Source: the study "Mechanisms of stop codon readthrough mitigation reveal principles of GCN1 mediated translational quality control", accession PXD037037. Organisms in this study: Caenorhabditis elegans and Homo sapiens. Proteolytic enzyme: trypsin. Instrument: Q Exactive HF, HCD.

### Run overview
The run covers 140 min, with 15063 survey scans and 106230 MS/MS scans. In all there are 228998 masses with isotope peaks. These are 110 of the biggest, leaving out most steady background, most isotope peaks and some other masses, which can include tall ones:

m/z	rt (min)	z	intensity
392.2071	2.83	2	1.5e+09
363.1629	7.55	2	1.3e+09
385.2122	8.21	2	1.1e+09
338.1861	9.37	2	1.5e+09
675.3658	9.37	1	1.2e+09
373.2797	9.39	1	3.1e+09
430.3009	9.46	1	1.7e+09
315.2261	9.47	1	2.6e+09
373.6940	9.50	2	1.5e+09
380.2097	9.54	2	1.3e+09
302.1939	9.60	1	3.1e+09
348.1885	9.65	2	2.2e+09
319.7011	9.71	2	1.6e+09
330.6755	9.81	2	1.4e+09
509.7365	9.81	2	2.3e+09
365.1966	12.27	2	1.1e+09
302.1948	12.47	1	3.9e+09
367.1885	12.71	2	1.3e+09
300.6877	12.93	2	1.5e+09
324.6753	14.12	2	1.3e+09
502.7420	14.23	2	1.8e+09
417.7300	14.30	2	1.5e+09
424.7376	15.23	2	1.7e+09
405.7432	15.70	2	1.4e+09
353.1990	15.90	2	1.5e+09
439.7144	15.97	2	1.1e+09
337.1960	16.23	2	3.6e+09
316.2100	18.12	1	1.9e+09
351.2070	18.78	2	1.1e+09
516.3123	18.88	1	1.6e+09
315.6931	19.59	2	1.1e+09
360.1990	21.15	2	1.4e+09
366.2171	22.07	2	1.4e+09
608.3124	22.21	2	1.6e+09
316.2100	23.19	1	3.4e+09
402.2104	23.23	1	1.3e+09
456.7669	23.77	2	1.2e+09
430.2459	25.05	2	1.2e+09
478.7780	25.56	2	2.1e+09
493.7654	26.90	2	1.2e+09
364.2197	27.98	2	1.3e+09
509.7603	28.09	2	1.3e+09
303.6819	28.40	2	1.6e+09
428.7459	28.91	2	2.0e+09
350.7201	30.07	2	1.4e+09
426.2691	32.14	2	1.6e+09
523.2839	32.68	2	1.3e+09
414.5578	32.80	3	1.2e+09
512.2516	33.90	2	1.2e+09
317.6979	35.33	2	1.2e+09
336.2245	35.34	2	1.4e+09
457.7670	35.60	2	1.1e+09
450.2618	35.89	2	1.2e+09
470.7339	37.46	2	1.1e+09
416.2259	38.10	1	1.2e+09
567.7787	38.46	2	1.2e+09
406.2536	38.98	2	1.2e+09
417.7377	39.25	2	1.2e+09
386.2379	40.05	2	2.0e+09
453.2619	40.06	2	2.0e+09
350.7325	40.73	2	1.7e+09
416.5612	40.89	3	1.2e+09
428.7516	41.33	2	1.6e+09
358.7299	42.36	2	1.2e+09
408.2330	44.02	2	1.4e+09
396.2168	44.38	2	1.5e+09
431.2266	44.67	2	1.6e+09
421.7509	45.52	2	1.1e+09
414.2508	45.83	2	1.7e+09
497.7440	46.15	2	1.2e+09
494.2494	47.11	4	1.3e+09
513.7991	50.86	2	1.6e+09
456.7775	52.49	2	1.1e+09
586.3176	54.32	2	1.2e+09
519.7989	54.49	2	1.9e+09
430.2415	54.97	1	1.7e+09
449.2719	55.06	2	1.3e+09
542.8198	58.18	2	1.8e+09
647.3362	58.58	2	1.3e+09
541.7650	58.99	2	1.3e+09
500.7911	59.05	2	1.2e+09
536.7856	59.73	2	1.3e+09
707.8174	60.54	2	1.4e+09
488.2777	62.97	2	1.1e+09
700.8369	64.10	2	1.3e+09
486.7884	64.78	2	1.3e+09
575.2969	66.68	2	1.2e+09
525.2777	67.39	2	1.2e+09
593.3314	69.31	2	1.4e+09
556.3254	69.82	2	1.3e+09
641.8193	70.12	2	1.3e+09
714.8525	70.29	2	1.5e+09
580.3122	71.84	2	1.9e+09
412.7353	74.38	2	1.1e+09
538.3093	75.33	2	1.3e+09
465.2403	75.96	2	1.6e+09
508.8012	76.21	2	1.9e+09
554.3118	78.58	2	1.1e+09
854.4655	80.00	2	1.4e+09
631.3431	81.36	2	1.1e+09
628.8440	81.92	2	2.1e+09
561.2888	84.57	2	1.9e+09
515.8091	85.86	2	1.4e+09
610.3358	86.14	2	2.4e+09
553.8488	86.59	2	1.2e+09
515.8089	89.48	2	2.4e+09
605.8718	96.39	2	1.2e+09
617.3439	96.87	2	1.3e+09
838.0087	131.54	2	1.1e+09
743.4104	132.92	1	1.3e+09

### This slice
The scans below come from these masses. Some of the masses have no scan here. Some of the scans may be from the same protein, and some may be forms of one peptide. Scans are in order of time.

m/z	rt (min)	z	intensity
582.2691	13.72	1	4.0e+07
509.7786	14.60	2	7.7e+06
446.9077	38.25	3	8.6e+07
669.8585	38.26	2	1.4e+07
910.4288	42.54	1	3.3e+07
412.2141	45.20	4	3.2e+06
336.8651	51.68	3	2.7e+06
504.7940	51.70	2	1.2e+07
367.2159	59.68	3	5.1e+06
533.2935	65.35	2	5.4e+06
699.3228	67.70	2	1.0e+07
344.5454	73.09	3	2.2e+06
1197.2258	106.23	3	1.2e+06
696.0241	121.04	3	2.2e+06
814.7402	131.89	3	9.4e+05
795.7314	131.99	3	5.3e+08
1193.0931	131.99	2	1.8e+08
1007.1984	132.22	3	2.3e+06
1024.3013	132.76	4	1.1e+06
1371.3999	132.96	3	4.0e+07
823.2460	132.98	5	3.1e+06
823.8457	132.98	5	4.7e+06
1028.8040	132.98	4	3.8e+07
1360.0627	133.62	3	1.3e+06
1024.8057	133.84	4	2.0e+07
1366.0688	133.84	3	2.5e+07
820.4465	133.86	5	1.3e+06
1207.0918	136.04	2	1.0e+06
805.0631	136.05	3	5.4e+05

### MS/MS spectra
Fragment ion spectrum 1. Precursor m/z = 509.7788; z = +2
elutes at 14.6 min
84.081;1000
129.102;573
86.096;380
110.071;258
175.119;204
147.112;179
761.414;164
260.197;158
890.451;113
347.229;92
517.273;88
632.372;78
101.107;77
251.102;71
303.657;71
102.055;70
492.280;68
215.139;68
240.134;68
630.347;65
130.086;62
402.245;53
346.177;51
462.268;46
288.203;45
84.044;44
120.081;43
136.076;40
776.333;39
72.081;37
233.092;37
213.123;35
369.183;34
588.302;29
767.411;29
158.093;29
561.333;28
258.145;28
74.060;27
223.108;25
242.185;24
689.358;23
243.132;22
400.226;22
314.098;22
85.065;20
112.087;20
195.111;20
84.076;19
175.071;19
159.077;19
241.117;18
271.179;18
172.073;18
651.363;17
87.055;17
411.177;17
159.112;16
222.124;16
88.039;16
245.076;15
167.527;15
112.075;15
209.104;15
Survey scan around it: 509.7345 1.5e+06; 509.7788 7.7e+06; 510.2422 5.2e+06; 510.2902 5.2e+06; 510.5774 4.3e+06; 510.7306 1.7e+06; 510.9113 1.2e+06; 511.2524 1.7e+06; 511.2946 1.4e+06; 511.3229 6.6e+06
Peak annotations: 72.081 is imm(V) | 84.044 is imm(E-H2O) | 84.081 is imm(K-NH3) | 86.096 is imm(L/I) | 101.107 is a1 | 102.055 is imm(E) | 112.087 is imm(R-NH3) | 158.093 is y1-NH3 | 175.119 is y1 | 240.134 is b2-H2O | 241.117 is b2-NH3 | 258.145 is b2 | 271.179 is y2-NH3 | 288.203 is y2 | 462.268 is y4 | 561.333 is y5 | 632.372 is y6 | 761.414 is y7 | 890.451 is y8
Proposed sequence: KEEAVSSLR, very high, 99%
Source protein: Centrosomal protein of 131 kDa (CEP131, Q9UPN4, Homo sapiens)

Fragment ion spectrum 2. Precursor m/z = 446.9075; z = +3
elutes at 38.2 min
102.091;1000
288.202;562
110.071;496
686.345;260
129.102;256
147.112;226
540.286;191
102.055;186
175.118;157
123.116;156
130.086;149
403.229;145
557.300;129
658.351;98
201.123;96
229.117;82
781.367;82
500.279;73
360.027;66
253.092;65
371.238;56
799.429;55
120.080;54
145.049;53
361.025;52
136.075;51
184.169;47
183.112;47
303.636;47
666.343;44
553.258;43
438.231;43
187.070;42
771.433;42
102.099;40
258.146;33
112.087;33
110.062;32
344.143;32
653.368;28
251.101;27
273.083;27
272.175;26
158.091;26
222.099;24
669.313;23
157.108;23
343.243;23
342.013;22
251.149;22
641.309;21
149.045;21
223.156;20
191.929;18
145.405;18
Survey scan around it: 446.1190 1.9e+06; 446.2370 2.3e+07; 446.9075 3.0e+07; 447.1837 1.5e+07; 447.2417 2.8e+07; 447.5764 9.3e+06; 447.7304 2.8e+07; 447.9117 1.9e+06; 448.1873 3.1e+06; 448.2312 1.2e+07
Peak annotations: 102.055 is imm(E) | 110.071 is imm(H) | 112.087 is imm(R-NH3) | 157.108 is y1-H2O | 158.091 is y1-NH3 | 175.118 is y1 | 288.202 is y2 | 343.243 is a3 | 371.238 is b3 | 403.229 is y3 | 500.279 is b4 | 540.286 is y4 | 557.300 is b5 | 653.368 is y5 | 658.351 is a6 | 669.313 is b6-NH3 | 686.345 is b6 | 771.433 is a7 | 799.429 is b7
Proposed sequence: RTLEGELHDLR, very high, 99%
Source protein: Prelamin-A/C (LMNA, P02545, Homo sapiens)

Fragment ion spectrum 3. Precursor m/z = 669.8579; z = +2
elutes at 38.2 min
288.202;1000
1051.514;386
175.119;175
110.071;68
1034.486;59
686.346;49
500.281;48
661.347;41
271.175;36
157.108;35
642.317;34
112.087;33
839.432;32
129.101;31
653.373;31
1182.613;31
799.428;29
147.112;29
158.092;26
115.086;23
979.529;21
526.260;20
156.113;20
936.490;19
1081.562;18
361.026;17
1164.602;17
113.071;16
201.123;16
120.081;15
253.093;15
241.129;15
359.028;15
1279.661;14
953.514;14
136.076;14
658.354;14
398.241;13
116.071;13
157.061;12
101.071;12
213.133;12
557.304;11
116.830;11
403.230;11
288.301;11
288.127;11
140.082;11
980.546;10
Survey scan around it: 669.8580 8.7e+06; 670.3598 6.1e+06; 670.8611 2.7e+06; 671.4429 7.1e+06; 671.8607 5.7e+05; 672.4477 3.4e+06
Same neutral mass as scan 2, in a different charge state and at about the same time. Recurring here: scan 2's b4, b5, b6, b7, y1, y2, y3 and y5.
Peak annotations: 110.071 is imm(H) | 112.087 is imm(R-NH3) | 157.108 is y1-H2O | 158.092 is y1-NH3 | 175.119 is y1 | 241.129 is b2-NH3 | 253.093 is HD internal | 271.175 is y2-NH3 | 288.202 is y2 | 403.230 is y3 | 500.281 is b4 | 526.260 is b9(2+) | 557.304 is b5 | 653.373 is y5 | 658.354 is a6 | 661.347 is parent-NH3(2+) | 686.346 is b6 | 799.428 is b7 | 839.432 is y7 | 936.490 is b8 | 1034.486 is b9-NH3 | 1051.514 is b9 | 1081.562 is y9 | 1164.602 is b10 | 1182.613 is y10
Proposed sequence: RTLEGELHDLR, very high, 99%
Source protein: Prelamin-A/C (LMNA, P02545, Homo sapiens)

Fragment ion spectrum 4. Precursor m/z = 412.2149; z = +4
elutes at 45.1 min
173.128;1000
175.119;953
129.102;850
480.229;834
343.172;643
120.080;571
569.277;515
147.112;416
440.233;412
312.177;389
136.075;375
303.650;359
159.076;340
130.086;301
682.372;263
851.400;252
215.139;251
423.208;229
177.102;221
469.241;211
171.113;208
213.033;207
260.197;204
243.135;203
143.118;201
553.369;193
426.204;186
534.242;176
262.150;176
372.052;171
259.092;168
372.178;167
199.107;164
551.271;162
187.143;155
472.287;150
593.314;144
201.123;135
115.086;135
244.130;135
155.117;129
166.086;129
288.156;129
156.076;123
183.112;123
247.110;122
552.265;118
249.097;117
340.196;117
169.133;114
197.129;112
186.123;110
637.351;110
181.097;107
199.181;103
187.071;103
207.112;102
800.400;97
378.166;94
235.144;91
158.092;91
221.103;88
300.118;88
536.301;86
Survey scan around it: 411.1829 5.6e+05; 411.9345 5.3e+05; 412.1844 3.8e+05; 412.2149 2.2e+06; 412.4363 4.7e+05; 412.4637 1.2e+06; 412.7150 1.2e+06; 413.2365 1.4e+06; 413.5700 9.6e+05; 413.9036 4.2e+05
Peak annotations: 158.092 is y1-NH3 | 175.119 is y1 | 288.156 is b5-H2O(2+) | 312.177 is y2 | 343.172 is b3 | 372.178 is LEE internal | 423.208 is y3-NH3 | 426.204 is b7(2+) | 440.233 is y3 | 480.229 is b4 | 551.271 is y4-H2O | 569.277 is y4 | 593.314 is b5 | 851.400 is b7
Proposed sequence: RADHLEELLEQHR, very high, 99%
Source protein: Centrosomal protein of 131 kDa (CEP131, Q9UPN4, Homo sapiens)

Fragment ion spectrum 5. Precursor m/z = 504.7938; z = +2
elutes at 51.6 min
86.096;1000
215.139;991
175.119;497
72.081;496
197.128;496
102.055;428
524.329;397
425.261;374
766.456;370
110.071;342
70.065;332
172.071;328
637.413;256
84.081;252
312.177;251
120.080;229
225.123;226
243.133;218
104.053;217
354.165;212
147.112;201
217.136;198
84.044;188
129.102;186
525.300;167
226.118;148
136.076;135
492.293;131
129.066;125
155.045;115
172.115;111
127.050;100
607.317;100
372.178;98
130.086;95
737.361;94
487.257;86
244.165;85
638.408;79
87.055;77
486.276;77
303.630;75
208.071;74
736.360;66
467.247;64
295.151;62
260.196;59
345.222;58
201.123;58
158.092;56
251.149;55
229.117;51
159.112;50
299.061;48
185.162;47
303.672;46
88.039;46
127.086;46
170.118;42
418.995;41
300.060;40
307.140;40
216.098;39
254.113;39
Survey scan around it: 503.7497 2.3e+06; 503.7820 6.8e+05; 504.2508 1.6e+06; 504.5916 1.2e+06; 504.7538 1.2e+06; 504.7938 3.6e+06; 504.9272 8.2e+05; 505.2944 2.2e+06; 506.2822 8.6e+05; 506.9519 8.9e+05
Peak annotations: 72.081 is imm(V) | 84.044 is imm(E-H2O) | 86.096 is imm(L/I) | 102.055 is a1 | 110.071 is imm(H) | 158.092 is y1-NH3 | 175.119 is y1 | 215.139 is a2 | 225.123 is b2-H2O | 243.133 is b2 | 251.149 is IH internal | 295.151 is y2-NH3 | 312.177 is y2 | 354.165 is b3-H2O | 372.178 is b3 | 425.261 is y3 | 467.247 is b4-H2O | 524.329 is y4 | 637.413 is y5 | 766.456 is y6
Proposed sequence: EIELVIHR, very high, 99%
Source protein: Centrosomal protein of 131 kDa (CEP131, Q9UPN4, Homo sapiens)

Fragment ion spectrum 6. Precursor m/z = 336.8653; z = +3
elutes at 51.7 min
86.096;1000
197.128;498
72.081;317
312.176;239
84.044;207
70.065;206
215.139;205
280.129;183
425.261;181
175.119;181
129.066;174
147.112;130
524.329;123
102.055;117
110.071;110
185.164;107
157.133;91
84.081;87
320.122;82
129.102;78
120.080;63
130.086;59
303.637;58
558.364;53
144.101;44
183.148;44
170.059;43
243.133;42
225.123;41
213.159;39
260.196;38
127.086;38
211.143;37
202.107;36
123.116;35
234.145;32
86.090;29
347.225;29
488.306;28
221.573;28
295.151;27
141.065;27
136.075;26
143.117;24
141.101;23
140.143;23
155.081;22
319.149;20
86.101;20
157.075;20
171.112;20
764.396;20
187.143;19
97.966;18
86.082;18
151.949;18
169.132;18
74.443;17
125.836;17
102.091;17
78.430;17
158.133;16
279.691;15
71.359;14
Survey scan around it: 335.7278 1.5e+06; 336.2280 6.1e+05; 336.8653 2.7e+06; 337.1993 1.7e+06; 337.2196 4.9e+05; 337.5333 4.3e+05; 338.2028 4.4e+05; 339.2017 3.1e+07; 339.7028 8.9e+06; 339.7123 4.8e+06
Same neutral mass as scan 5, in a different charge state and at about the same time. Shared peaks include that scan's b2, y1, y2, y3 and y4.
Peak annotations: 72.081 is imm(V) | 84.044 is imm(E-H2O) | 86.096 is imm(L/I) | 102.055 is a1 | 110.071 is imm(H) | 175.119 is y1 | 185.164 is LV-CO internal | 213.159 is LV internal | 215.139 is a2 | 225.123 is b2-H2O | 243.133 is b2 | 295.151 is y2-NH3 | 312.176 is y2 | 425.261 is y3 | 524.329 is y4
Proposed sequence: EIELVIHR, very high, 98%
Source protein: Centrosomal protein of 131 kDa (CEP131, Q9UPN4, Homo sapiens)

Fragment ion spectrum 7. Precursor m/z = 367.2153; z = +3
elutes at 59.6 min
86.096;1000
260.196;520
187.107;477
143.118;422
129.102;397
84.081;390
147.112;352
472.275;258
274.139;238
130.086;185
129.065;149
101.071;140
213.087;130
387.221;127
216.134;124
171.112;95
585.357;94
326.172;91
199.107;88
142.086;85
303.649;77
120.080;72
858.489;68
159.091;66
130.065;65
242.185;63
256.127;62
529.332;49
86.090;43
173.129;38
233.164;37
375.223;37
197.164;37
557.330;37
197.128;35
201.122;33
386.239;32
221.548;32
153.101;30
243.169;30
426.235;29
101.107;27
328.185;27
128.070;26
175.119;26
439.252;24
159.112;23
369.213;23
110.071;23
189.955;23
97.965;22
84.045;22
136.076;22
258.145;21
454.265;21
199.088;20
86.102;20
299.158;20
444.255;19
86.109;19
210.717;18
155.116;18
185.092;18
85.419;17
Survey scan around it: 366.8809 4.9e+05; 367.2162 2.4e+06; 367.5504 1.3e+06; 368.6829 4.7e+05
Peak annotations: 84.081 is imm(K-NH3) | 86.096 is imm(L/I) | 101.071 is a2 | 101.107 is imm(K) | 129.065 is b2 | 129.102 is y1-H2O | 130.086 is y1-NH3 | 143.118 is GL-CO internal | 147.112 is y1 | 171.112 is GL internal | 173.129 is LS-CO internal | 185.092 is PD-CO internal | 201.122 is LS internal | 213.087 is PD internal | 242.185 is y2-H2O | 243.169 is y2-NH3 | 256.127 is SK[+58.0055]-H2O internal | 258.145 is b5(2+) | 260.196 is y2 | 274.139 is SK[+58.0055] internal | 326.172 is LPD internal | 369.213 is LSK[+58.0055]-H2O internal | 375.223 is y3 | 387.221 is LSK[+58.0055] internal | 439.252 is LPDL internal | 454.265 is y4-H2O | 472.275 is y4 | 585.357 is y5 | 858.489 is y7
Proposed sequence: AGLSK[+58.0055]LPDLK, moderate, 75%; else another sequence or form, very low, 25%
Source protein: Mitochondrial import receptor subunit TOM20 homolog (TOMM20, Q15388, Homo sapiens), if the peptide is right

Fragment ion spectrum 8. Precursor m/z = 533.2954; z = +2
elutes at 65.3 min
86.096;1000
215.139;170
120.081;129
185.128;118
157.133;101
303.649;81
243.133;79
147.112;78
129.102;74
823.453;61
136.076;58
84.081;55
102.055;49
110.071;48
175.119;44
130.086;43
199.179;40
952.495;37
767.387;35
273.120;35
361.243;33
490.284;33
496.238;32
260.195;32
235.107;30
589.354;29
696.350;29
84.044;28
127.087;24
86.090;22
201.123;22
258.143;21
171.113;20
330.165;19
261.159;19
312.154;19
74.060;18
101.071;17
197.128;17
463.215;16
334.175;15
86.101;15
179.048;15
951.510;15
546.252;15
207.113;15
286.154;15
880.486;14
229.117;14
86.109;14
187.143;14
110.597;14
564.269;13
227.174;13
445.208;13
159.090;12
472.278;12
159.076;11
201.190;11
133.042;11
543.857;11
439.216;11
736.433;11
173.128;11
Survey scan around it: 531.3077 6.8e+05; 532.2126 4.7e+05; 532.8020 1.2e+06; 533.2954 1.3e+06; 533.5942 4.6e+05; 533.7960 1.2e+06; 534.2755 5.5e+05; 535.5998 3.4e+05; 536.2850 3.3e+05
Peak annotations: 74.060 is imm(T) | 84.044 is imm(E-H2O) | 84.081 is imm(K-NH3) | 86.096 is imm(L/I) | 102.055 is imm(E) | 120.081 is imm(F) | 129.102 is y1-H2O | 130.086 is y1-NH3 | 147.112 is y1 | 201.123 is VE-CO internal | 207.113 is SF-CO internal | 215.139 is a2 | 229.117 is VE internal | 235.107 is SF internal | 243.133 is b2 | 260.195 is y2 | 312.154 is b3-H2O | 330.165 is b3 | 334.175 is SFV internal | 361.243 is y3 | 463.215 is ESFV internal | 472.278 is y4-H2O | 490.284 is y4 | 589.354 is y5 | 823.453 is y7 | 952.495 is y8
Proposed sequence: IESFVETLK, very high, 99%
Source protein: Translation initiation factor eIF2B subunit beta (EIF2B2, P49770, Homo sapiens)
Probably co-isolated: LALASLGYEK, charge 2, m/z 532.80; its peaks: 185.128 is b2 | 439.216 is y3 | 496.238 is y4 | 696.350 is y6 | 767.387 is y7 | 951.510 is y9

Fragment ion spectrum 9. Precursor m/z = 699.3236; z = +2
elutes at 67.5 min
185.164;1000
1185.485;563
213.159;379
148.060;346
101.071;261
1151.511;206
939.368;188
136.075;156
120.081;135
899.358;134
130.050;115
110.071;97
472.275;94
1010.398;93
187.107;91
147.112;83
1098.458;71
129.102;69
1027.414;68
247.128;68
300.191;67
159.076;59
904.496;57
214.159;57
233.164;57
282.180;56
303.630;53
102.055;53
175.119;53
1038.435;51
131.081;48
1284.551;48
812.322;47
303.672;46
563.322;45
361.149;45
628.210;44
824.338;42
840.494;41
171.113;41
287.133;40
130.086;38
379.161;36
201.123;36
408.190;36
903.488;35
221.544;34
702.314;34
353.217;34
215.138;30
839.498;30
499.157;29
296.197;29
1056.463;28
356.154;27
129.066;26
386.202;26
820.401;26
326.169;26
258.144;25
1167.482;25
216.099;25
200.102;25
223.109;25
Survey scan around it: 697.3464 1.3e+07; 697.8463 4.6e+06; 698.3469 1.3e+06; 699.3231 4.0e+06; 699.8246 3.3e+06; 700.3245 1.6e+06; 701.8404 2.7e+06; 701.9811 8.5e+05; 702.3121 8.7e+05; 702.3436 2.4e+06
Peak annotations: 101.071 is imm(Q) | 102.055 is imm(E) | 130.050 is y1-H2O | 131.081 is SA-CO internal | 148.060 is y1 | 159.076 is SA internal | 185.164 is a2 | 187.107 is VS internal | 200.102 is AQ internal | 201.123 is SL internal | 213.159 is b2 | 216.099 is QS internal | 247.128 is y2 | 258.144 is VSA internal | 282.180 is b3-H2O | 287.133 is SAQ internal | 300.191 is b3 | 353.217 is b4-H2O | 386.202 is VSAQ internal | 628.210 is y5 | 812.322 is y7 | 899.358 is y8 | 1010.398 is y9-NH3 | 1027.414 is y9 | 1098.458 is y10 | 1151.511 is b11 | 1167.482 is y11-H2O | 1185.485 is y11 | 1284.551 is y12
Proposed sequence: IVSAQSLAEDDVE plus a sodium ion in place of a proton (+21.982 Da), site not determined, high, 90%
Source protein: Mitochondrial import receptor subunit TOM20 homolog (TOMM20, Q15388, Homo sapiens)

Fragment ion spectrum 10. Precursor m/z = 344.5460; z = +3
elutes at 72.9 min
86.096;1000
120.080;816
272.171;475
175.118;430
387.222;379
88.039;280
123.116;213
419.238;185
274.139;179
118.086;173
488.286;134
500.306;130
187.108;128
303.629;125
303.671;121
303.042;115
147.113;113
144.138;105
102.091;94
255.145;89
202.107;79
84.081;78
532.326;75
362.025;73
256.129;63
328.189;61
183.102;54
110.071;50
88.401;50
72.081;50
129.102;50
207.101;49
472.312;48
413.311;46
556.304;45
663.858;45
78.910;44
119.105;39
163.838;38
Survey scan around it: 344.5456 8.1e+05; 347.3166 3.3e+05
Peak annotations: 86.096 is imm(L/I) | 120.080 is imm(F) | 175.118 is y1 | 255.145 is y2-NH3 | 256.129 is b2-H2O | 272.171 is y2 | 274.139 is b2 | 387.222 is b3 | 419.238 is y3 | 472.312 is a4 | 500.306 is b4 | 532.326 is y4
Proposed sequence: SK[+58.0055]LILFPR, moderate, 75%; else another sequence or form, very low, 25%
Source protein: Large ribosomal subunit protein eL13 (RPL13, P26373, Homo sapiens), if the peptide is right

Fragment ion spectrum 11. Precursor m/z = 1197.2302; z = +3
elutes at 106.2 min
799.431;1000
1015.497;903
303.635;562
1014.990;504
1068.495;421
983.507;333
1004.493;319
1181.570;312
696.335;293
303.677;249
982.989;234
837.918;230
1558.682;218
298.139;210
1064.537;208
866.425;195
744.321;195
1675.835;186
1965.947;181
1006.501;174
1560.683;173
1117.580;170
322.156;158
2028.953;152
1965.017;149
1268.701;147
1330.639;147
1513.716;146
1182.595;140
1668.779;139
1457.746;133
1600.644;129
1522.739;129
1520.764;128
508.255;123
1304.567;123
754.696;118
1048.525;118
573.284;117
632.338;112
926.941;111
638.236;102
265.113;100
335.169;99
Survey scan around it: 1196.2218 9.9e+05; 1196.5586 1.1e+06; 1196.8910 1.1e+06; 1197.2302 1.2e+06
Peak annotations: 298.139 is PEA internal | 322.156 is y2 | 508.255 is y4 | 632.338 is y6-CH4SO | 696.335 is y6 | 744.321 is b7 | 837.918 is y16(2+) | 866.425 is y17(2+) | 1006.501 is y20-NH3(2+) | 1014.990 is y20(2+) | 1015.497 is y20(2+) iso1 | 1064.537 is y21(2+) | 1068.495 is y10 | 1117.580 is y11-CH4SO | 1181.570 is y11 | 1520.764 is y14 | 1558.682 is b14 | 2028.953 is y20
Proposed sequence: SGQDQLDSQQEGWVPEAGPGPLELGSEVSTSVM[+15.9949]R isolated at M+3, high, 90%
Source protein: Centrosomal protein of 131 kDa (CEP131, Q9UPN4, Homo sapiens)

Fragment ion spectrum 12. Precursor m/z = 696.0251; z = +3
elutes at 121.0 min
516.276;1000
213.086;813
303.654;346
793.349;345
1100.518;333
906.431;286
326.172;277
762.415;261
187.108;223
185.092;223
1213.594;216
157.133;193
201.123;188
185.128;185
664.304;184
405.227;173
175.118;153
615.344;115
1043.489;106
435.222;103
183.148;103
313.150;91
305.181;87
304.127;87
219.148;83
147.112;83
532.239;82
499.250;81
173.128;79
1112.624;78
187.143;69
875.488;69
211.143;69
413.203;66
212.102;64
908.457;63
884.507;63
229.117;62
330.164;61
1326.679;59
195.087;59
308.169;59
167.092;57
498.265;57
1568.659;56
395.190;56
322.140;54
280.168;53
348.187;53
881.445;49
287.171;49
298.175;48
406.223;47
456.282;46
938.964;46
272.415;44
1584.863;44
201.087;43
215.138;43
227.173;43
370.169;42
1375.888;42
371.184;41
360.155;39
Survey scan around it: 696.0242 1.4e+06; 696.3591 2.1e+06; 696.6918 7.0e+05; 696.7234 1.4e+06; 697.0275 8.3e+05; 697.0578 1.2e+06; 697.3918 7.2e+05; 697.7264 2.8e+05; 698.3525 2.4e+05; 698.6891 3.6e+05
Peak annotations: 175.118 is y1 | 183.148 is a2 | 211.143 is b2 | 298.175 is a3 | 304.127 is SSF-H2O internal | 308.169 is LGH internal | 322.140 is SSF internal | 326.172 is b3 | 405.227 is y3 | 413.203 is PDIS internal | 435.222 is ISSF internal | 664.304 is y6 | 793.349 is y7 | 906.431 is y8 | 1043.489 is y9 | 1100.518 is y10 | 1213.594 is y11 | 1326.679 is y12
Proposed sequence: IPDISSFLLGHIEGSDMVR, very high, 98%
Source protein: Protein O-mannose kinase (POMK, Q9H5K3, Homo sapiens)

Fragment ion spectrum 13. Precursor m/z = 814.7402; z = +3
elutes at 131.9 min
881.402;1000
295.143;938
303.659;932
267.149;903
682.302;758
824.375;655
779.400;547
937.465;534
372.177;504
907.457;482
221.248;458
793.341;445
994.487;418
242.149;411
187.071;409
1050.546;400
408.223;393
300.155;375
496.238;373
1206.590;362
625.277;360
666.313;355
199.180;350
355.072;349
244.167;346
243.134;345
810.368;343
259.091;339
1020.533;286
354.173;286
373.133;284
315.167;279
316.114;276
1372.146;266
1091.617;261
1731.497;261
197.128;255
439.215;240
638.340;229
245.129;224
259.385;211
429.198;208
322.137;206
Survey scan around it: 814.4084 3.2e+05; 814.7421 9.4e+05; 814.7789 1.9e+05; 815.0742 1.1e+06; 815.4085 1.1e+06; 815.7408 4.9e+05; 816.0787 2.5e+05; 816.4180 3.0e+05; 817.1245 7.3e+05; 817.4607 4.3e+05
Peak annotations: 187.071 is GE internal | 242.149 is IQ internal | 243.134 is LE internal | 259.091 is EE internal | 267.149 is a2 | 295.143 is b2 | 300.155 is LGE internal | 315.167 is y2-H2O | 316.114 is GEE internal | 372.177 is LEE internal | 408.223 is b3 | 429.198 is LGEE internal | 496.238 is y3 | 625.277 is y4 | 666.313 is b5 | 682.302 is y5 | 779.400 is b6 | 793.341 is y6-NH3 | 810.368 is y6 | 881.402 is y7 | 907.457 is b7 | 994.487 is y8 | 1020.533 is b8 | 1206.590 is b10
Proposed sequence: FFLEEIQLGEELLAQGEYEK[+57.0215], low, 55%; else FFLEEIQLGEELLAQGEYE[+57.0215]K, very low, 20%; else another sequence or form, very low, 25%
Source protein: Mitochondrial import receptor subunit TOM20 homolog (TOMM20, Q15388, Homo sapiens), if the peptide is right

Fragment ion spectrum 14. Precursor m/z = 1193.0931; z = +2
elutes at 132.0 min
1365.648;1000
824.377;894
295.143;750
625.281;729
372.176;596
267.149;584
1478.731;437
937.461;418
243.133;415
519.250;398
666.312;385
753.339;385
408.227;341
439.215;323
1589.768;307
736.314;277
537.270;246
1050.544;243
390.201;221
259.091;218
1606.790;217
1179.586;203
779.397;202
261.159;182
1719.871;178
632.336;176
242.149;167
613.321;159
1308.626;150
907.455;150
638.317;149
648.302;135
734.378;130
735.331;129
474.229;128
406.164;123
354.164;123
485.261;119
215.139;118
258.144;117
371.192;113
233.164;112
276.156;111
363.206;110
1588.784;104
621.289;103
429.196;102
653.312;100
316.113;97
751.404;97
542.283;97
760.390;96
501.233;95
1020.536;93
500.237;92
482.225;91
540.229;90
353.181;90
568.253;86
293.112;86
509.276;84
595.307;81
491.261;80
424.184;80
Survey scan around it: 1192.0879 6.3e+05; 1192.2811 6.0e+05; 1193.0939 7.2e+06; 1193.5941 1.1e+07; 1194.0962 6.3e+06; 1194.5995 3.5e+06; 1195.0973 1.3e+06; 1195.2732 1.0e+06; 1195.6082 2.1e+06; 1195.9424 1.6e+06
Peak annotations: 215.139 is LE-CO internal | 233.164 is FL-CO internal | 242.149 is IQ internal | 243.133 is LE internal | 258.144 is y2-H2O | 259.091 is EE internal | 261.159 is FL internal | 267.149 is a2 | 276.156 is y2 | 293.112 is EY internal | 295.143 is b2 | 316.113 is GEE internal | 353.181 is EIQ-H2O internal | 354.164 is LEE-H2O internal | 371.192 is EIQ internal | 372.176 is LEE internal | 390.201 is FLE internal | 408.227 is b3 | 429.196 is LGEE internal | 439.215 is y3 | 485.261 is LEEI internal | 500.237 is EEIQ internal | 509.276 is a4 | 537.270 is b4 | 625.281 is y5 | 638.317 is a5 | 648.302 is b5-H2O | 666.312 is b5 | 735.331 is y6-H2O | 736.314 is y6-NH3 | 751.404 is a6 | 753.339 is y6 | 779.397 is b6 | 824.377 is y7 | 907.455 is b7 | 937.461 is y8 | 1020.536 is b8 | 1050.544 is y9 | 1179.586 is y10 | 1308.626 is y11 | 1365.648 is y12 | 1478.731 is y13 | 1588.784 is y14-H2O | 1589.768 is y14-NH3 | 1606.790 is y14 | 1719.871 is y15
Proposed sequence: FFLEEIQLGEELLAQGEYEK, very high, 99%
Source protein: Mitochondrial import receptor subunit TOM20 homolog (TOMM20, Q15388, Homo sapiens)

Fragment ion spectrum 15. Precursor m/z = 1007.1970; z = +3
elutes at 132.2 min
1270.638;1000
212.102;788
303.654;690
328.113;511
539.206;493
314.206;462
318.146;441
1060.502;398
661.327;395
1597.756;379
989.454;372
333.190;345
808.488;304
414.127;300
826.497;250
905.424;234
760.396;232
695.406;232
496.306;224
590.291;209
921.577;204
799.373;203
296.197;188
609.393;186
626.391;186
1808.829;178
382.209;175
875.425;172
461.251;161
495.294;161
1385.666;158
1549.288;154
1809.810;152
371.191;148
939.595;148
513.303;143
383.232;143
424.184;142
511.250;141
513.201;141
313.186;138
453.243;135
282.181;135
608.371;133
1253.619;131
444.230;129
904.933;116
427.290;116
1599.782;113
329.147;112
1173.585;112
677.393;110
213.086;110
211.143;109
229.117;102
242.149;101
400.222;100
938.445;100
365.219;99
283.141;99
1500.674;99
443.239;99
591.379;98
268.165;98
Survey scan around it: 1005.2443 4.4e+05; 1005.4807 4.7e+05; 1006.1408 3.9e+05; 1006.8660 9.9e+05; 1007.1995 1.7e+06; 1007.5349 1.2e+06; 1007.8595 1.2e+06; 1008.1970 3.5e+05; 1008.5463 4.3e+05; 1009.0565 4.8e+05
Peak annotations: 211.143 is PL internal | 212.102 is PN internal | 213.086 is PD internal | 242.149 is IQ internal | 282.181 is PLA internal | 283.141 is APN internal | 296.197 is b3-H2O | 313.186 is IQA internal | 314.206 is b3 | 328.113 is PDD internal | 329.147 is NDV internal | 333.190 is y2 | 424.184 is PNPD internal | 427.290 is b4 | 443.239 is y3-H2O | 444.230 is y3-NH3 | 461.251 is y3 | 496.306 is b5-H2O | 511.250 is PLAND internal | 539.206 is PNPDD internal | 590.291 is y4 | 609.393 is b6-H2O | 661.327 is y5 | 760.396 is y6 | 799.373 is y14(2+) | 808.488 is b8-H2O | 826.497 is b8 | 875.425 is y7 | 904.933 is y16(2+) | 921.577 is b9-H2O | 939.595 is b9 | 989.454 is y8 | 1060.502 is y9 | 1173.585 is y10 | 1253.619 is y11-NH3 | 1270.638 is y11 | 1385.666 is y12 | 1500.674 is y13 | 1597.756 is y14 | 1808.829 is y16
Proposed sequence: TVLLSIQALLSAPNPDDPLANDVAEQWK isolated at M+1, high, 90%

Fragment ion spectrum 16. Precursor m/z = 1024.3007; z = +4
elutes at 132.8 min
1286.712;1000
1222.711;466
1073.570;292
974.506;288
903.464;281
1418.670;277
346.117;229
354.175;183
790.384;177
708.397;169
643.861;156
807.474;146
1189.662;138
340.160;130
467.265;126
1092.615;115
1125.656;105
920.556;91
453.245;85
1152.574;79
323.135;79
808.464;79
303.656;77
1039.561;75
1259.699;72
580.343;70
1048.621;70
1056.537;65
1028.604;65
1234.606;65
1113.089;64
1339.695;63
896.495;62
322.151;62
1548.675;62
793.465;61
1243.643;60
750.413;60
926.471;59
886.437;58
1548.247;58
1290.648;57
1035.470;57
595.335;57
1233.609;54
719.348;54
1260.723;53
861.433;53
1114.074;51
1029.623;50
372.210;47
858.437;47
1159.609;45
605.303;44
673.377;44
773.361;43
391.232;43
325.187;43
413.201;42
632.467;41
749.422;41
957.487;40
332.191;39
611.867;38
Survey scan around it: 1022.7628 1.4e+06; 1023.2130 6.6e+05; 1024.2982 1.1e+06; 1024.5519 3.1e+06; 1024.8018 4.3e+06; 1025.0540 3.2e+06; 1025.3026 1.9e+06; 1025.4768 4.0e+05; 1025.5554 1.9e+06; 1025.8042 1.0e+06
Peak annotations: 346.117 is C[+57.0215]GQ internal | 354.175 is QPQ internal | 391.232 is PPPV internal | 580.343 is PQQLL internal | 595.335 is y10(2+) | 605.303 is b6 | 611.867 is y11-CH4SO(2+) | 643.861 is y11(2+) | 719.348 is b7 | 749.422 is y6 | 773.361 is b8-NH3 | 790.384 is b8 | 886.437 is b17(2+) | 896.495 is y7 | 903.464 is b9 | 957.487 is b10-NH3 | 974.506 is b10 | 1056.537 is b11-NH3 | 1073.570 is b11 | 1092.615 is y9 | 1113.089 is b21(2+) | 1189.662 is y10 | 1222.711 is y11-CH4SO | 1233.609 is b12 | 1234.606 is b12 iso1 | 1286.712 is y11 | 1290.648 is b13 | 1339.695 is b25-NH3(2+) | 1418.670 is b14
Proposed sequence: GVD[-18.0106]HLTNAIAVC[+57.0215]GQPQQLLQVLQQTLPPPVFQM[+15.9949]LLTK, very low, 30%; else another sequence or form, moderate, 70%
Source protein: Mitochondrial import receptor subunit TOM20 homolog (TOMM20, Q15388, Homo sapiens), if the peptide is right

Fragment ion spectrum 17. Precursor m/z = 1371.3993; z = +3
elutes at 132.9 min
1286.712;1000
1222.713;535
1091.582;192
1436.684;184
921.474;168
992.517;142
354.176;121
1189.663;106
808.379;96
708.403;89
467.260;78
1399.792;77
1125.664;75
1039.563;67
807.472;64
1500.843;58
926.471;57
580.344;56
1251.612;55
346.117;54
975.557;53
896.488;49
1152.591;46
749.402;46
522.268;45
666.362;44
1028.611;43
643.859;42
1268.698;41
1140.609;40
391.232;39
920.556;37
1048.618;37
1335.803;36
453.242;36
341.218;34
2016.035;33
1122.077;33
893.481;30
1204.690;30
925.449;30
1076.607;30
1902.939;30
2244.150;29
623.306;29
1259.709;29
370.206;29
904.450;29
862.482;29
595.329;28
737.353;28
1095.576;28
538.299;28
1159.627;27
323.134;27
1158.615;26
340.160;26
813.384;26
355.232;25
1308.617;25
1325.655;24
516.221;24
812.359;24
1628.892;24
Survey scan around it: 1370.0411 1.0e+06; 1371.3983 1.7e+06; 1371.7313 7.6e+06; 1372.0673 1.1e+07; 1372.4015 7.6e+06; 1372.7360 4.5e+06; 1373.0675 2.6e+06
Peak annotations: 341.218 is LQV internal | 346.117 is C[+57.0215]GQ internal | 354.176 is QPQ internal | 355.232 is QLL internal | 370.206 is QQL internal | 391.232 is PPPV internal | 467.260 is PQQL internal | 522.268 is b5 | 538.299 is y9-NH3(2+) | 580.344 is PQQLL internal | 595.329 is y10(2+) | 623.306 is b6 | 643.859 is y11(2+) | 666.362 is PPPVFQ internal | 708.403 is PQQLLQ internal | 737.353 is b7 | 808.379 is b8 | 893.481 is a9 | 896.488 is y7 | 904.450 is b9-NH3 | 921.474 is b9 | 992.517 is b10 | 1028.611 is y9-CH4SO | 1091.582 is b11 | 1122.077 is b21(2+) | 1125.664 is y10-CH4SO | 1189.663 is y10 | 1222.713 is y11-CH4SO | 1251.612 is b12 | 1268.698 is y11-H2O | 1286.712 is y11 | 1308.617 is b13 | 1335.803 is y12-CH4SO | 1399.792 is y12 | 1436.684 is b14 | 1500.843 is y13 | 1628.892 is y14 | 1902.939 is b18 | 2016.035 is b19
Proposed sequence: GVDHLTNAIAVC[+57.0215]GQPQQLLQVLQQTLPPPVFQM[+15.9949]LLTK, very high, 99%
Source protein: Mitochondrial import receptor subunit TOM20 homolog (TOMM20, Q15388, Homo sapiens)

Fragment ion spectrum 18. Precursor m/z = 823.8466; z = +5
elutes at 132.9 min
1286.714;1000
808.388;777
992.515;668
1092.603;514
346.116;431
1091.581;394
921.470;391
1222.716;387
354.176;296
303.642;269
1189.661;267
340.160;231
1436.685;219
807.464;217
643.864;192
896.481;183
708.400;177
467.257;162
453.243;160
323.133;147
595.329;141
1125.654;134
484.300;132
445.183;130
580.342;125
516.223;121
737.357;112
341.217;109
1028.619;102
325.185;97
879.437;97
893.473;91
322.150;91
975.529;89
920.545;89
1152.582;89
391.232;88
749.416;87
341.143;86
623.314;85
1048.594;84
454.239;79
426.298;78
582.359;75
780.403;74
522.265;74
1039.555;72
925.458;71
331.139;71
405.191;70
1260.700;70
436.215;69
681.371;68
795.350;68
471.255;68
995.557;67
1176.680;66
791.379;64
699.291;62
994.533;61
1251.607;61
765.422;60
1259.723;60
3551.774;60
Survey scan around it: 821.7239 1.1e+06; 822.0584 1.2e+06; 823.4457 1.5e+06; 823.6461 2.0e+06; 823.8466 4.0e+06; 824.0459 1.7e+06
Peak annotations: 341.217 is LQV internal | 346.116 is C[+57.0215]GQ internal | 354.176 is QPQ internal | 391.232 is PPPV internal | 445.183 is VC[+57.0215]GQ internal | 467.257 is PQQL internal | 471.255 is LQQT internal | 522.265 is b5 | 580.342 is PQQLL internal | 595.329 is y10(2+) | 623.314 is b6 | 643.864 is y11(2+) | 708.400 is PQQLLQ internal | 737.357 is b7 | 749.416 is y6 | 791.379 is b8-NH3 | 808.388 is b8 | 896.481 is y7 | 921.470 is b9 | 992.515 is b10 | 995.557 is y8 | 1091.581 is b11 | 1092.603 is y9 | 1189.661 is y10 | 1222.716 is y11-CH4SO | 1251.607 is b12 | 1286.714 is y11 | 1436.685 is b14
Proposed sequence: GVDHLTNAIAVC[+57.0215]GQPQQLLQVLQQTLPPPVFQM[+15.9949]LLTK isolated at M+3, high, 85%; else another sequence or form, very low, 15%
Source protein: Mitochondrial import receptor subunit TOM20 homolog (TOMM20, Q15388, Homo sapiens)

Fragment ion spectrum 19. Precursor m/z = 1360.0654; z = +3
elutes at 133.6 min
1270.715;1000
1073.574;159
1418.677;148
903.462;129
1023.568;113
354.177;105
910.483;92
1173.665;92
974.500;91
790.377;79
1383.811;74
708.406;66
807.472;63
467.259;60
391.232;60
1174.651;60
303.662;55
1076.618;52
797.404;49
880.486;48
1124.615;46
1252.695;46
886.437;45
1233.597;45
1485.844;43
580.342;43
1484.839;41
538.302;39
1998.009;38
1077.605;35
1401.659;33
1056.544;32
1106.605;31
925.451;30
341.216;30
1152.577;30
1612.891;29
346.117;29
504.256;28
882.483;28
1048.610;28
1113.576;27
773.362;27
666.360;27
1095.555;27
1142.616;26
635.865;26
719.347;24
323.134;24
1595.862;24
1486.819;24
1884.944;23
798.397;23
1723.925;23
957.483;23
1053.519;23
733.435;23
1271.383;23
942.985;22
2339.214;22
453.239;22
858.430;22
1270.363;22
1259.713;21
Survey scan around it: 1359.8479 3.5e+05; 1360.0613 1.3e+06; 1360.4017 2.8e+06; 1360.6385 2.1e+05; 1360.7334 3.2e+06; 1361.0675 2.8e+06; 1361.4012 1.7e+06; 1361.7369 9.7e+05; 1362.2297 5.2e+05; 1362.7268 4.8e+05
Peak annotations: 341.216 is LQV internal | 346.117 is C[+57.0215]GQ internal | 354.177 is QPQ internal | 391.232 is PPPV internal | 467.259 is PQQL internal | 504.256 is b5 | 538.302 is PPPVF internal | 580.342 is PQQLL internal | 635.865 is y11(2+) | 666.360 is PPPVFQ internal | 708.406 is PQQLLQ internal | 719.347 is b7 | 733.435 is y6 | 773.362 is b8-NH3 | 790.377 is b8 | 880.486 is y7 | 886.437 is b17(2+) | 903.462 is b9 | 942.985 is b18(2+) | 957.483 is b10-NH3 | 974.500 is b10 | 1056.544 is b11-NH3 | 1073.574 is b11 | 1076.618 is y9 | 1173.665 is y10 | 1233.597 is b12 | 1252.695 is y11-H2O | 1270.715 is y11 | 1383.811 is y12 | 1401.659 is b14-NH3 | 1418.677 is b14 | 1484.839 is y13 | 1485.844 is y13 iso1 | 1595.862 is y14-NH3 | 1612.891 is y14 | 1723.925 is y15-NH3 | 1884.944 is b18 | 1998.009 is b19
Proposed sequence: GVD[-18.0106]HLTNAIAVC[+57.0215]GQPQQLLQVLQQTLPPPVFQMLLTK, moderate, 80%; else another sequence or form, very low, 20%
Source protein: Mitochondrial import receptor subunit TOM20 homolog (TOMM20, Q15388, Homo sapiens), if the peptide is right

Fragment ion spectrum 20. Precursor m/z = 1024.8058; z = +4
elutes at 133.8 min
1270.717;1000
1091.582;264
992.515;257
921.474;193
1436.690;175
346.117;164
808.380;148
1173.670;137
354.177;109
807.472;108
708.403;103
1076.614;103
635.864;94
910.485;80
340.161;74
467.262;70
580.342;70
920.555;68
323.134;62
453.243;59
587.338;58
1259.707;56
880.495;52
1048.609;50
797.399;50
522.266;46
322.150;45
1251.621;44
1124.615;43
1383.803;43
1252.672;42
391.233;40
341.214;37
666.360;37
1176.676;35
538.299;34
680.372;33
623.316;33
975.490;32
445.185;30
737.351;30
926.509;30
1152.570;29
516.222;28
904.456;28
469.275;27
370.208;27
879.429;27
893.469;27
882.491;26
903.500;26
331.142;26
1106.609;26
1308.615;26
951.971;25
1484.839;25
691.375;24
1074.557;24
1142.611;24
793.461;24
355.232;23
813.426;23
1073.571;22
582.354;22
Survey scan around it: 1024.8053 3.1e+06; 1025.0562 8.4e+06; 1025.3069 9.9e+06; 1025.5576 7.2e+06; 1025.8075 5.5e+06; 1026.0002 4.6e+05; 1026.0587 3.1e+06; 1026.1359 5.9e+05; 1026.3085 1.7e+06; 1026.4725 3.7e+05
Against scan 17, the neutral mass is about 15.98 Da lighter. Recurring here: that scan's b5, b6, b7, b9, b10, b11, b12 and b14. Shifted by that mass, divided by the ion's charge: scan 17's y7 to 880.495, y10 to 1173.670, y10(2+) to 587.338, y11 to 1270.717, y11(2+) to 635.864.
Peak annotations: 331.142 is AVC[+57.0215] internal | 346.117 is C[+57.0215]GQ internal | 354.177 is QPQ internal | 355.232 is QLL internal | 370.208 is QQL internal | 391.233 is PPPV internal | 445.185 is VC[+57.0215]GQ internal | 467.262 is PQQL internal | 469.275 is QVLQ internal | 522.266 is b5 | 538.299 is PPPVF internal | 580.342 is PQQLL internal | 587.338 is y10(2+) | 623.316 is b6 | 635.864 is y11(2+) | 666.360 is PPPVFQ internal | 708.403 is PQQLLQ internal | 737.351 is b7 | 880.495 is y7 | 904.456 is b9-NH3 | 921.474 is b9 | 951.971 is b18(2+) | 975.490 is b10-NH3 | 992.515 is b10 | 1073.571 is b11-H2O | 1074.557 is b11-NH3 | 1076.614 is y9 | 1091.582 is b11 | 1173.670 is y10 | 1251.621 is b12 | 1270.717 is y11 | 1383.803 is y12 | 1436.690 is b14 | 1484.839 is y13
Proposed sequence: GVDHLTNAIAVC[+57.0215]GQPQQLLQVLQQTLPPPVFQMLLTK, high, 90%
Source protein: Mitochondrial import receptor subunit TOM20 homolog (TOMM20, Q15388, Homo sapiens)

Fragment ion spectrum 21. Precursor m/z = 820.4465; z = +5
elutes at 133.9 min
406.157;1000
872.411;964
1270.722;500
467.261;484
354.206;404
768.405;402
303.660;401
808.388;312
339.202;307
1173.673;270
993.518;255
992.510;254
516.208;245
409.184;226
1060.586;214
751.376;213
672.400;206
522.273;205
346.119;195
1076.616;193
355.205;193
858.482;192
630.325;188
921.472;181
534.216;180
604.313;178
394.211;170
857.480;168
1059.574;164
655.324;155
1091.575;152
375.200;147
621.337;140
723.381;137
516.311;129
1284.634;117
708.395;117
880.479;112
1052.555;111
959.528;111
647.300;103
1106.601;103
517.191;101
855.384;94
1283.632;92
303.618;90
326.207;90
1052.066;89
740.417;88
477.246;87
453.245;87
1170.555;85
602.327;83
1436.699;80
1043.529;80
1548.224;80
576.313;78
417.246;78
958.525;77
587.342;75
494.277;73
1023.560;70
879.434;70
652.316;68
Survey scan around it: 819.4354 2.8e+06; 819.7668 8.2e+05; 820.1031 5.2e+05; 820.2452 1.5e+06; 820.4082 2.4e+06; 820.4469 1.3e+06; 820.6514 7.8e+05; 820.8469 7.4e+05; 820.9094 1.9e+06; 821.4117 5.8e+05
Peak annotations: 346.119 is C[+57.0215]GQ internal | 375.200 is VFQ internal | 409.184 is b4 | 467.261 is PQQL internal | 522.273 is b5 | 587.342 is y10(2+) | 808.388 is b8 | 880.479 is y7 | 921.472 is b9 | 992.510 is b10 | 993.518 is b10 iso1 | 1059.574 is y9-NH3 | 1060.586 is y9-NH3 iso1 | 1076.616 is y9 | 1091.575 is b11 | 1173.673 is y10 | 1270.722 is y11 | 1436.699 is b14
Proposed sequence: GVDHLTNAIAVC[+57.0215]GQPQQLLQVLQQTLPPPVFQMLLTK isolated at M+2, moderate, 80%; else another sequence or form, very low, 20%
Source protein: Mitochondrial import receptor subunit TOM20 homolog (TOMM20, Q15388, Homo sapiens), if the peptide is right

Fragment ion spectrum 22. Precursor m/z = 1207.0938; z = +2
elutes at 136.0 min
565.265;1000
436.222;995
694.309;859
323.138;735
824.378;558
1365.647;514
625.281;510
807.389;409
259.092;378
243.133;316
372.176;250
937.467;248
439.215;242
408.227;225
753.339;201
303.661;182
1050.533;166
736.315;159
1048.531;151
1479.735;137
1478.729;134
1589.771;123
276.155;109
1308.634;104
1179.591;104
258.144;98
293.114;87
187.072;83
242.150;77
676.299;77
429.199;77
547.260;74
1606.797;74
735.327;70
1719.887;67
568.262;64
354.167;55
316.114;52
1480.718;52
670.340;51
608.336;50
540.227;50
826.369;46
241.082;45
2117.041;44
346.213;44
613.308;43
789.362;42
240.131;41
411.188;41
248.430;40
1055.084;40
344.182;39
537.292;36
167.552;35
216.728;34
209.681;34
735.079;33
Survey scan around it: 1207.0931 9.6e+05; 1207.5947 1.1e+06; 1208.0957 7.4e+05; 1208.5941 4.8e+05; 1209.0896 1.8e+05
Against scan 14, the neutral mass is about 28.00 Da heavier. Shared peaks include scan 14's y8, y9, y10, y11, y12, y13, y14 and y15. Shifted by that mass: that scan's b2 to 323.138, b3 to 436.222, b4 to 565.265, b5 to 694.309, b6 to 807.389.
Peak annotations: 187.072 is GE internal | 241.082 is EE-H2O internal | 242.150 is IQ internal | 243.133 is LE internal | 258.144 is y2-H2O | 259.092 is EE internal | 276.155 is y2 | 293.114 is EY internal | 316.114 is GEE internal | 323.138 is b2 | 354.167 is LEE-H2O internal | 372.176 is LEE internal | 408.227 is a3 | 429.199 is LGEE internal | 436.222 is b3 | 439.215 is y3 | 547.260 is b4-H2O | 565.265 is b4 | 568.262 is y4 | 625.281 is y5 | 676.299 is b5-H2O | 694.309 is b5 | 735.327 is y6-H2O | 736.315 is y6-NH3 | 753.339 is y6 | 807.389 is b6 | 824.378 is y7 | 937.467 is y8 | 1048.531 is b8 | 1050.533 is y9 | 1179.591 is y10 | 1308.634 is y11 | 1365.647 is y12 | 1478.729 is y13 | 1479.735 is y13 iso1 | 1589.771 is y14-NH3 | 1606.797 is y14 | 1719.887 is y15
Proposed sequence: [+27.9949]-FFLEEIQLGEELLAQGEYEK, high, 90%
Source protein: Mitochondrial import receptor subunit TOM20 homolog (TOMM20, Q15388, Homo sapiens)

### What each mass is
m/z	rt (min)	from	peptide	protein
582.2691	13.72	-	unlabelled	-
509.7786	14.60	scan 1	KEEAVSSLR	CEP131
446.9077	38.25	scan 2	RTLEGELHDLR	LMNA
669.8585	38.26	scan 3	RTLEGELHDLR	LMNA
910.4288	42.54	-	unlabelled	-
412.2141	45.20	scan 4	RADHLEELLEQHR	CEP131
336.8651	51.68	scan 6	EIELVIHR	CEP131
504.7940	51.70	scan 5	EIELVIHR	CEP131
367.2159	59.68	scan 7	AGLSK[+58.0055]LPDLK (uncertain)	TOMM20, if the peptide is right
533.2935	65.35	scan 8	IESFVETLK	EIF2B2
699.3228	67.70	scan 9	IVSAQSLAEDDVE, carrying a sodium ion in place of a proton (+21.982 Da) at an undetermined site	TOMM20
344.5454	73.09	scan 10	SK[+58.0055]LILFPR (uncertain)	RPL13, if the peptide is right
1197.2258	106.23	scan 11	SGQDQLDSQQEGWVPEAGPGPLELGSEVSTSVM[+15.9949]R isolated at M+3	CEP131
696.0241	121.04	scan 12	IPDISSFLLGHIEGSDMVR	POMK
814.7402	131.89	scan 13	FFLEEIQLGEELLAQGEYEK[+57.0215] (uncertain)	TOMM20, if the peptide is right
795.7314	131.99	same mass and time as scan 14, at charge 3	FFLEEIQLGEELLAQGEYEK	TOMM20
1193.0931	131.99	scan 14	FFLEEIQLGEELLAQGEYEK	TOMM20
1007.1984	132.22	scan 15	TVLLSIQALLSAPNPDDPLANDVAEQWK isolated at M+1	-
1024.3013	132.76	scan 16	GVD[-18.0106]HLTNAIAVC[+57.0215]GQPQQLLQVLQQTLPPPVFQM[+15.9949]LLTK (only a guess)	TOMM20, if the peptide is right
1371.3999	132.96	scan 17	GVDHLTNAIAVC[+57.0215]GQPQQLLQVLQQTLPPPVFQM[+15.9949]LLTK	TOMM20
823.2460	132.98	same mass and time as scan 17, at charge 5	GVDHLTNAIAVC[+57.0215]GQPQQLLQVLQQTLPPPVFQM[+15.9949]LLTK	TOMM20
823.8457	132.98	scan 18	GVDHLTNAIAVC[+57.0215]GQPQQLLQVLQQTLPPPVFQM[+15.9949]LLTK isolated at M+3	TOMM20
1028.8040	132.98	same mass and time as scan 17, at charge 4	GVDHLTNAIAVC[+57.0215]GQPQQLLQVLQQTLPPPVFQM[+15.9949]LLTK	TOMM20
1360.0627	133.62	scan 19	GVD[-18.0106]HLTNAIAVC[+57.0215]GQPQQLLQVLQQTLPPPVFQMLLTK (uncertain)	TOMM20, if the peptide is right
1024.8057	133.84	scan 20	GVDHLTNAIAVC[+57.0215]GQPQQLLQVLQQTLPPPVFQMLLTK	TOMM20
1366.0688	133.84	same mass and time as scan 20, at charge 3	GVDHLTNAIAVC[+57.0215]GQPQQLLQVLQQTLPPPVFQMLLTK	TOMM20
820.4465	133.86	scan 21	GVDHLTNAIAVC[+57.0215]GQPQQLLQVLQQTLPPPVFQMLLTK isolated at M+2 (uncertain)	TOMM20, if the peptide is right
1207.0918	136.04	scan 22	[+27.9949]-FFLEEIQLGEELLAQGEYEK	TOMM20
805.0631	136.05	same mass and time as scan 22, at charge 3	[+27.9949]-FFLEEIQLGEELLAQGEYEK	TOMM20

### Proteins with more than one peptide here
- Scans 1, 4, 5, 6 and 11: 4 peptides of Centrosomal protein of 131 kDa (CEP131, Q9UPN4, Homo sapiens). These scans cover residues 542-575, 899-906, 1047-1055 and 1064-1076 of its 1083 residues.
- Scans 9, 14, 17, 18, 20 and 22: 3 peptides of Mitochondrial import receptor subunit TOM20 homolog (TOMM20, Q15388, Homo sapiens). These scans cover residues 69-125 and 133-145 of its 145 residues. Scans 7, 13, 16, 19 and 21 may belong here too.